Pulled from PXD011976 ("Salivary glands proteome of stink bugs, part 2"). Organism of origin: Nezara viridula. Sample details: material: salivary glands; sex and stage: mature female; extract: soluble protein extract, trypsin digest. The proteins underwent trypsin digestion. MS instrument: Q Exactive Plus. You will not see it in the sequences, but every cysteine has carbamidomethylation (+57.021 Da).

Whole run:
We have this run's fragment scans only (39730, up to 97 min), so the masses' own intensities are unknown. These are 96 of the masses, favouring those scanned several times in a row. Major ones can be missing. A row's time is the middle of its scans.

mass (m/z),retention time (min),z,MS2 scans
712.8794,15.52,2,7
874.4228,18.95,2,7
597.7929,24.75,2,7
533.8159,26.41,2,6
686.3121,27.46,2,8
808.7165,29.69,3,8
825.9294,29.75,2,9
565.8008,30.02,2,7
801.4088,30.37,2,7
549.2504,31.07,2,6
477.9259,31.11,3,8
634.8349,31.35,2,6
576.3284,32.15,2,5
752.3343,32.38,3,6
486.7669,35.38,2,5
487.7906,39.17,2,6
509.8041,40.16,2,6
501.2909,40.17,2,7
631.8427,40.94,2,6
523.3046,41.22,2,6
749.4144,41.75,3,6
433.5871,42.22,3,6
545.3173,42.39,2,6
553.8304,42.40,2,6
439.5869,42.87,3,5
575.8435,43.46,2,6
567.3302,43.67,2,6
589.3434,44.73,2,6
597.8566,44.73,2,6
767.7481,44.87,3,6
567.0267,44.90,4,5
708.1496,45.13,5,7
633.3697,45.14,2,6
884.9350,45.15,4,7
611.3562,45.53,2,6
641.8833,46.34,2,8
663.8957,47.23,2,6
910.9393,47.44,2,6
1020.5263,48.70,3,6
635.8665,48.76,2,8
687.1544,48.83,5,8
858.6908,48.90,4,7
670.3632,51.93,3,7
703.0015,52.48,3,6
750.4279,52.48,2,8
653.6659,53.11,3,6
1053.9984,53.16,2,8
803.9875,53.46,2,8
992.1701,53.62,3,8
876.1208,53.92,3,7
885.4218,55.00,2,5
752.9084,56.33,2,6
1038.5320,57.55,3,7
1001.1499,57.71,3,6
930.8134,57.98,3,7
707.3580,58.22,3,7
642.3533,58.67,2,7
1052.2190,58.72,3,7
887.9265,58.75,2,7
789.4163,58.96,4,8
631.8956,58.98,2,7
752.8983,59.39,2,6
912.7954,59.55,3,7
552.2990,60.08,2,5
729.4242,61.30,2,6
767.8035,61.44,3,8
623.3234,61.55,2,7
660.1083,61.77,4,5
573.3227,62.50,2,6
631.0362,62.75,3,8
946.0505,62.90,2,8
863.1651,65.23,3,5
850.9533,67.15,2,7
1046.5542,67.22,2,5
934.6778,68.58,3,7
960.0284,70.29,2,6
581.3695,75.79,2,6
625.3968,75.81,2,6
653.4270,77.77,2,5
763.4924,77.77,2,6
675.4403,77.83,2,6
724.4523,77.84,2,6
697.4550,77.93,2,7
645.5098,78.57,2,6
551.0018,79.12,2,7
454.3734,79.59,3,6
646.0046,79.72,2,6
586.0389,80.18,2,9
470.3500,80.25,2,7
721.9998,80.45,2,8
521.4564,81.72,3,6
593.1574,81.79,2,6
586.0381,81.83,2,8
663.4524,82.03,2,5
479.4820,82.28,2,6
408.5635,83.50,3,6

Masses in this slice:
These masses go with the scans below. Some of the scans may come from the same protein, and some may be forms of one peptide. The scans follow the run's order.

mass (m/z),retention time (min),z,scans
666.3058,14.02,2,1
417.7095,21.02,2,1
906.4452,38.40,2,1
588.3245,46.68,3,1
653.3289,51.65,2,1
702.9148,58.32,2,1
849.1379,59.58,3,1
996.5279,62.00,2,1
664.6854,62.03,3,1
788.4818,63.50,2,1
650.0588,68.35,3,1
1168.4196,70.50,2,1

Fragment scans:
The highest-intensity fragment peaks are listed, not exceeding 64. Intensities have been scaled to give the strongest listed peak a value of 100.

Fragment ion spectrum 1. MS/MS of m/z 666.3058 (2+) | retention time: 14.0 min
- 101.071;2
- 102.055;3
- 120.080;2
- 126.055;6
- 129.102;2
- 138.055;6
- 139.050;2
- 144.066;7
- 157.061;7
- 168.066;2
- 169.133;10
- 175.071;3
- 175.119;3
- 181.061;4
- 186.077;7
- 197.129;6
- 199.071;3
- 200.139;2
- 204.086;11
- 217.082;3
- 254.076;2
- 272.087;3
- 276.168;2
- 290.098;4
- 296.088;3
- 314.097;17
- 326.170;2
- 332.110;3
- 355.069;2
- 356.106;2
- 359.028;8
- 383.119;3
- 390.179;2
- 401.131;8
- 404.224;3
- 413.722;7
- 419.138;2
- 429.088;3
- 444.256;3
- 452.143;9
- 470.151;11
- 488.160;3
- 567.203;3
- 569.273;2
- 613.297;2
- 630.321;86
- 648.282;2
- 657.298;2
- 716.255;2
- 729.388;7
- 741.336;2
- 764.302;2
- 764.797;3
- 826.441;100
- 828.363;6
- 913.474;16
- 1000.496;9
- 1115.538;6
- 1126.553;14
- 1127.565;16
Peaks accounted for:
ion	m/z
y(1) +R	175.12
y(2) +T	276.17
y(3) +Q	404.22
y(5) +PE	630.32
y(6) +V	729.39
y(7) +P	826.44
y(7) 2+	413.72
y(8) +S	913.47
y(9) +S	1000.50
y(10) +D	1115.54
b(2) +ES	217.08
b(3) +D	332.11
b(4) +S	419.14
y(5)-NH3	613.30
b(2)-H2O	199.07
b(3)-H2O	314.10
b(4)-H2O	401.13
b(5)-H2O	488.16
a(1)	102.06
p-H2O 2+	657.30
internal SS-H2O	157.06
internal PV-CO	169.13
internal SS	175.07
internal PV	197.13
internal SDS-H2O	272.09
internal SDS	290.10
internal VPE	326.17
immonium Q	101.07
Proposed sequence: ESDSSPVPEQTR
Reliability: almost certain, 99%
From: Uncharacterized protein (NEZAVI_LOCUS6753, A0A9P0MEV9)

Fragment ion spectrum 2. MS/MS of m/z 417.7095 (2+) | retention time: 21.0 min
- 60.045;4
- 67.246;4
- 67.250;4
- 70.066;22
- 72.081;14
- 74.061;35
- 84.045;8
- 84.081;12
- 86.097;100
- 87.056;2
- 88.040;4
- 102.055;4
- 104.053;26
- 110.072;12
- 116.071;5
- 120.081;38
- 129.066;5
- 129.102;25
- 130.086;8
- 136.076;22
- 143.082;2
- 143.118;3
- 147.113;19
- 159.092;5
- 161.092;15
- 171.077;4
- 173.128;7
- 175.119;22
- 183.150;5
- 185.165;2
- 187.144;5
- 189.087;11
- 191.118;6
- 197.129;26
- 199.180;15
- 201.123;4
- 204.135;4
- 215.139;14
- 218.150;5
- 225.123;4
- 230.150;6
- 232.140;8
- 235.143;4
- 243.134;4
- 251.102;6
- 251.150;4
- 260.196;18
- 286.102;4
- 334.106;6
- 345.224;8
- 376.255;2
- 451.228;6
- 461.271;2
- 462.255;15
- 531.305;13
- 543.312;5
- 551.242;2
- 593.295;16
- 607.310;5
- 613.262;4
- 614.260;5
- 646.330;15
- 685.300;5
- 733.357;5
Peaks accounted for:
ion	m/z
y(1) +R	175.12
y(2) +G	232.14
y(3) +I	345.22
y(4) +W	531.31
y(5) +D	646.33
y(6) +S	733.36
b(2) +TS	189.09
b(2)-H2O	171.08
b(3)-H2O	286.10
a(1)	74.06
a(2)	161.09
immonium S	60.05
immonium L/I	86.10
immonium D	88.04
immonium W	159.09
Proposed sequence: TSDWIGR
Reliability: almost certain, 99%
From: phosphoinositide 5-phosphatase (NEZAVI_LOCUS11774, A0A9P0HK21)

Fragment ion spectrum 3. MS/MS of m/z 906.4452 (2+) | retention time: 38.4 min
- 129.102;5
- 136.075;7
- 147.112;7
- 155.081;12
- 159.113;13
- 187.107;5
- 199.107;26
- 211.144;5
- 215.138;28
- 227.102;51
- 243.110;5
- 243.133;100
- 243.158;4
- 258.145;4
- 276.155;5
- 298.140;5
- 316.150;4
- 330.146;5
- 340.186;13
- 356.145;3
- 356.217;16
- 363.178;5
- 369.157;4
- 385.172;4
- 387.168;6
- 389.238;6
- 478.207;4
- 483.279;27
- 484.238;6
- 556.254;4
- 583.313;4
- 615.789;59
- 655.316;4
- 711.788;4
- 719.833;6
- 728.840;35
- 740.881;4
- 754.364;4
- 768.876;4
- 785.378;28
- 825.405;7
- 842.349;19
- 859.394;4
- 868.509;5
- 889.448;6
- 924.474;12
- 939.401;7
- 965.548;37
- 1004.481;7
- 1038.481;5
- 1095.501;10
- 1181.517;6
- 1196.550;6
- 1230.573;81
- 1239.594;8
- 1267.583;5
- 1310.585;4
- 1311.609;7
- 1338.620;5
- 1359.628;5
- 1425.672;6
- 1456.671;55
Peaks accounted for:
ion	m/z
y(1) +K	147.11
y(2) +E	276.16
y(3) +I	389.24
y(7)	889.45
y(8) +D	1004.48
y(10) +PE	1230.57
y(10) 2+	615.79
y(11) +E	1359.63
y(12) +P	1456.67
y(12) 2+	728.84
y(13) 2+ +L	785.38
b(2) +IE	243.13
b(3) +L	356.22
b(10)	1181.52
y(1)-H2O	129.10
y(2)-H2O	258.15
y(12)-H2O 2+	719.83
a(2)	215.14
internal PE-CO	199.11
internal LP	211.14
internal PE	227.10
internal ELP	340.19
internal EPE	356.15
Proposed sequence: IELPEPEDEEEIIEK
Reliability: almost certain, 99%
From: Uncharacterized protein (NEZAVI_LOCUS6753, A0A9P0MEV9)

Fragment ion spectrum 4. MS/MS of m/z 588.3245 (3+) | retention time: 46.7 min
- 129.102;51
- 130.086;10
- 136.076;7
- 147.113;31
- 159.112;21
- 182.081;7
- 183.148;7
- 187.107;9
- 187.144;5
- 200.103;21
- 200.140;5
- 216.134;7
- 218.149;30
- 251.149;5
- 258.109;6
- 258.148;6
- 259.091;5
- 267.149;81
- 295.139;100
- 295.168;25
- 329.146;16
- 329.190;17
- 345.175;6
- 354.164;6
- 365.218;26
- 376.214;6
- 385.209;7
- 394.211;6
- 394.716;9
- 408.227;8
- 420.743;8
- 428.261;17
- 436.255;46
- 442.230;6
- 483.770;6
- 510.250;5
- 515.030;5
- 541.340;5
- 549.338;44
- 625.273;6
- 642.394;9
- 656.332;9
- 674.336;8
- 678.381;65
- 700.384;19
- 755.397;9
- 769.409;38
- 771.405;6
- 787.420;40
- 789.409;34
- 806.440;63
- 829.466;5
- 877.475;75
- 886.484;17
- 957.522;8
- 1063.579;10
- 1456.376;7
Peaks accounted for:
ion	m/z
y(1) +K	147.11
y(2) +A	218.15
y(3) +F	365.22
y(4) +A	436.26
y(5) +I	549.34
y(6) +E	678.38
y(7) +Q	806.44
y(8) +A	877.48
y(10) +SV	1063.58
b(2) +SK	216.13
b(3) +E	345.18
b(6) +ELL	700.38
b(7) +S	787.42
b(7) 2+	394.21
b(8) +V	886.48
b(9) +A	957.52
y(1)-H2O	129.10
y(1)-NH3	130.09
y(2)-H2O	200.14
y(7)-NH3	789.41
y(7)-H2O 2+	394.72
y(15)-H2O 2+	829.47
b(7)-H2O	769.41
b(7)-H2O 2+	385.21
internal SV-CO	159.11
internal SV	187.11
internal AQ	200.10
internal QE	258.11
internal EE	259.09
internal AQE	329.15
internal AQEI	442.23
Proposed sequence: SKEELLSVAQEIAFAK
Reliability: almost certain, 99%
From: Uncharacterized protein (NEZAVI_LOCUS6753, A0A9P0MEV9)

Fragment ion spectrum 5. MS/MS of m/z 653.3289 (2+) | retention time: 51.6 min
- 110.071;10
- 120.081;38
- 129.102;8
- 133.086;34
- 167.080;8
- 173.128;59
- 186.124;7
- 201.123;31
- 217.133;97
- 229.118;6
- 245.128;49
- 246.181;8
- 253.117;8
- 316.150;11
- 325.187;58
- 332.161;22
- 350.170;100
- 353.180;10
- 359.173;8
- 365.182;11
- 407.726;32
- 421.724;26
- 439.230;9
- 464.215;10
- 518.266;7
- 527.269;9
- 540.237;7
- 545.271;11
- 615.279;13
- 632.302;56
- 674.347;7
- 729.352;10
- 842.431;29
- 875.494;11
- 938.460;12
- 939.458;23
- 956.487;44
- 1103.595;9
Peaks accounted for:
ion	m/z
y(2) +FS	253.12
y(3) +P	350.17
y(4) +N	464.22
y(6) +PI	674.35
b(5)	518.27
b(6) +N	632.30
b(7) +P	729.35
b(8) +I	842.43
b(9) +N	956.49
y(3)-H2O	332.16
b(2)-H2O	167.08
b(4)-H2O	353.18
b(6)-NH3	615.28
b(9)-H2O	938.46
b(9)-NH3	939.46
internal PF-CO	217.13
internal PF	245.13
internal NPI	325.19
internal FNP	359.17
internal NPIN	439.23
internal PSVFN	545.27
immonium F	120.08
Proposed sequence: SPSVFNPINPFS
Reliability: almost certain, 99%
From: Uncharacterized protein (NEZAVI_LOCUS6753, A0A9P0MEV9)

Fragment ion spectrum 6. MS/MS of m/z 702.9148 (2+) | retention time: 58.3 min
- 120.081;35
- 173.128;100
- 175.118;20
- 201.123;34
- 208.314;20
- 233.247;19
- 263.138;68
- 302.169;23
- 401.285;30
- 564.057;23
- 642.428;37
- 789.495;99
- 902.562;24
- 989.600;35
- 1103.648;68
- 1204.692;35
Peaks accounted for:
ion	m/z
y(1) +R	175.12
y(3) +LL	401.29
y(5) +LQ	642.43
y(6) +F	789.50
y(7) +L	902.56
y(8) +S	989.60
y(9) +N	1103.65
y(10) +T	1204.69
b(2) +SL	201.12
b(3) +T	302.17
a(2)	173.13
immonium F	120.08
Proposed sequence: SLTNSLFLQLLR
Reliability: almost certain, 99%
From: Uncharacterized protein (NEZAVI_LOCUS6753, A0A9P0MEV9)

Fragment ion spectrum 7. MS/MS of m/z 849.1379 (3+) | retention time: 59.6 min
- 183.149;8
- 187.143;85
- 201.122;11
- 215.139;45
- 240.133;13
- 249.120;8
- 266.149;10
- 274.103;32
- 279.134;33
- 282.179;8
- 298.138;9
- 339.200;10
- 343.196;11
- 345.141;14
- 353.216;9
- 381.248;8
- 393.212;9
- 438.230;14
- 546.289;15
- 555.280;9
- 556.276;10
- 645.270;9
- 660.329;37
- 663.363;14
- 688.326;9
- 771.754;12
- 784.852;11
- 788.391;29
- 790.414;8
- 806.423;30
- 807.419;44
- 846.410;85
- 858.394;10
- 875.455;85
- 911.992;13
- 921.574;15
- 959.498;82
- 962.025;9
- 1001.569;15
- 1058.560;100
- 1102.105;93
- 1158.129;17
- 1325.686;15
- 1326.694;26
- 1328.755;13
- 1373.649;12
Peaks accounted for:
ion	m/z
y(9)	875.46
y(9) 2+	438.23
y(13)	1325.69
y(18) 2+	911.99
y(22) 2+	1102.11
b(2) +TI	215.14
b(3) +Q	343.20
a(2)	187.14
internal PIA	282.18
internal IQP	339.20
internal PIAV	381.25
Proposed sequence: TIQPIAVAAILEHEAIPGLTSSGTR
Reliability: about even, 60%
From: Unconventional myosin-Va (NEZAVI_LOCUS10630, A0A9P0HGM2), if the peptide is right
Apparently also in the isolation window: TDGAPIMATGSTVGNIVLWNLEER (3+, m/z 848.76): b(3) 274.10, b(4) 345.14, y(4) 546.29, b(6) 555.28, y(5) 660.33, y(6) 846.41, b(9) 858.39, y(7) 959.50, y(8) 1058.56

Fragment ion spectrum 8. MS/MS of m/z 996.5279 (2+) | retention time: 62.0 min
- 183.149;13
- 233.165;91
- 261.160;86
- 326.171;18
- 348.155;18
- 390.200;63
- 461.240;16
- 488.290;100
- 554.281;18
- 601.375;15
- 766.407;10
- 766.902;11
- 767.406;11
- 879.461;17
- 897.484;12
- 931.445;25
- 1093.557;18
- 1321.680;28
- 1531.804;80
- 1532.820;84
Peaks accounted for:
ion	m/z
y(4)	488.29
y(5) +I	601.38
y(7) +YD	879.46
y(9) +DV	1093.56
y(11) +DL	1321.68
y(13) +PI	1531.80
y(13) 2+	766.41
b(2) +LF	261.16
b(3) +E	390.20
b(4) +A	461.24
a(2)	233.17
internal PID	326.17
internal FEA	348.16
internal PIDLD	554.28
y(13) 2+ M+1	766.90
y(13) 2+ M+2	767.41
y(13) M+1	1532.82
Proposed sequence: LFEAPIDLDVYDIPMIK
Reliability: almost certain, 99%
From: Phospholipid-transporting ATPase (NEZAVI_LOCUS7980, A0A9P0HAL2)

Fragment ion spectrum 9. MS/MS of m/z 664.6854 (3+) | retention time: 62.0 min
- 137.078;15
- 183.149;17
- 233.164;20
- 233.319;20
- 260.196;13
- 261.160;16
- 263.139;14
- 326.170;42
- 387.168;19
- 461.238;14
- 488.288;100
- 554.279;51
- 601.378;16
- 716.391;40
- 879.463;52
Same neutral mass as scan 8, at another charge and at about the same time. The peaks in common include scan 8's b(2), b(4), y(4), y(5) and y(7).
Peaks accounted for:
ion	m/z
y(2) +IK	260.20
y(4) +PM	488.29
y(5) +I	601.38
y(6) +D	716.39
y(7) +Y	879.46
b(2) +LF	261.16
b(4) +EA	461.24
a(2)	233.16
internal VY	263.14
internal PID	326.17
internal PIDLD	554.28
Proposed sequence: LFEAPIDLDVYDIPMIK
Reliability: highly likely, 90%
From: Phospholipid-transporting ATPase (NEZAVI_LOCUS7980, A0A9P0HAL2)

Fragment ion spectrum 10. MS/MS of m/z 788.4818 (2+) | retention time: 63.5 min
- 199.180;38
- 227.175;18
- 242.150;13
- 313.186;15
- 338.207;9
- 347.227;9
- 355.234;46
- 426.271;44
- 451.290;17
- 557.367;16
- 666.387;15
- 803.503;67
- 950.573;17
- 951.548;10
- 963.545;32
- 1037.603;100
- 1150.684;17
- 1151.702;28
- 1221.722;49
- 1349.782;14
Peaks accounted for:
ion	m/z
y(3) +SLK	347.23
y(7)	803.50
y(8) +F	950.57
y(9) +S	1037.60
y(10) +I	1150.68
y(11) +A	1221.72
y(12) +Q	1349.78
b(2) +IL	227.18
b(3) +Q	355.23
b(4) +A	426.27
y(12)-H2O 2+	666.39
b(3)-NH3	338.21
a(2)	199.18
internal LQ	242.15
internal LQA	313.19
Proposed sequence: ILQAISFPFLVSLK
Reliability: almost certain, 99%
From: cAMP-dependent protein kinase (NEZAVI_LOCUS11336, A0A9P0MS24)

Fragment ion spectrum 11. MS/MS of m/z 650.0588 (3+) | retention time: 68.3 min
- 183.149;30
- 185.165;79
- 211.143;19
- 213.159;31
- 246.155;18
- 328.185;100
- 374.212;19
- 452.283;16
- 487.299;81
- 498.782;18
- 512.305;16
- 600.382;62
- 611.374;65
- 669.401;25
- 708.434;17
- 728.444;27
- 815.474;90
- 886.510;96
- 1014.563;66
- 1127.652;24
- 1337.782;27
Peaks accounted for:
ion	m/z
y(2) +AR	246.16
y(3) +Q	374.21
y(4) +L	487.30
y(5) +L	600.38
y(6) +Q	728.44
y(7) +S	815.47
y(8) +A	886.51
y(9) +Q	1014.56
y(10) +I	1127.65
y(12) +PI	1337.78
y(12) 2+	669.40
b(2) +VL	213.16
b(3) +D	328.19
b(6) +VLA	611.37
b(7) +P	708.43
y(9)-H2O 2+	498.78
a(2)	185.17
internal PI-CO	183.15
internal PI	211.14
internal PIIQ	452.28
Proposed sequence: VLDVLAPIIQASQLLQAR
Reliability: almost certain, 99%
From: Unconventional myosin-Va (NEZAVI_LOCUS10630, A0A9P0HGM2)

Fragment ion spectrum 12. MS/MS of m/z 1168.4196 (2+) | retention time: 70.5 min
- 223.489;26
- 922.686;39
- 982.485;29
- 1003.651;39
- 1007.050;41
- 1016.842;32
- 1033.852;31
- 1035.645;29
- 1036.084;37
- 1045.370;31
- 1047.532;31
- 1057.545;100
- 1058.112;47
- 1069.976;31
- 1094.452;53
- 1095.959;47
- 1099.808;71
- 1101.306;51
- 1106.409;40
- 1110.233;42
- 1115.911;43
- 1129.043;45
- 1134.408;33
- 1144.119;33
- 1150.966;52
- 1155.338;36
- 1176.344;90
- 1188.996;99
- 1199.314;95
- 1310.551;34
Peaks accounted for: none
Proposed sequence: none found

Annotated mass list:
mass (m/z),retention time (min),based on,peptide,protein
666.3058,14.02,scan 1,ESDSSPVPEQTR,Uncharacterized protein (A0A9P0MEV9)
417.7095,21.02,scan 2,TSDWIGR,phosphoinositide 5-phosphatase (A0A9P0HK21)
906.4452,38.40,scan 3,IELPEPEDEEEIIEK,Uncharacterized protein (A0A9P0MEV9)
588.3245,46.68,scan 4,SKEELLSVAQEIAFAK,Uncharacterized protein (A0A9P0MEV9)
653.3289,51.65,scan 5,SPSVFNPINPFS,Uncharacterized protein (A0A9P0MEV9)
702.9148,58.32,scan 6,SLTNSLFLQLLR,Uncharacterized protein (A0A9P0MEV9)
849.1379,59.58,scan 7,TIQPIAVAAILEHEAIPGLTSSGTR (uncertain),"Unconventional myosin-Va (A0A9P0HGM2), if the peptide is right"
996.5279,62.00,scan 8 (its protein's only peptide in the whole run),LFEAPIDLDVYDIPMIK,Phospholipid-transporting ATPase (A0A9P0HAL2) (rests on one peptide)
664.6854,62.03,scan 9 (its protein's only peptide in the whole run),LFEAPIDLDVYDIPMIK,Phospholipid-transporting ATPase (A0A9P0HAL2) (rests on one peptide)
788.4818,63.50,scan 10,ILQAISFPFLVSLK,cAMP-dependent protein kinase (A0A9P0MS24)
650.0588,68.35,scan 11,VLDVLAPIIQASQLLQAR,Unconventional myosin-Va (A0A9P0HGM2)
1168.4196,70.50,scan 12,unknown,-

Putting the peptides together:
- Scans 1, 3, 4, 5 and 6: 5 peptides of Uncharacterized protein (NEZAVI_LOCUS6753, A0A9P0MEV9). These scans cover residues 9-24, 219-230, 348-362, 515-526 and 640-651 of its 652 residues.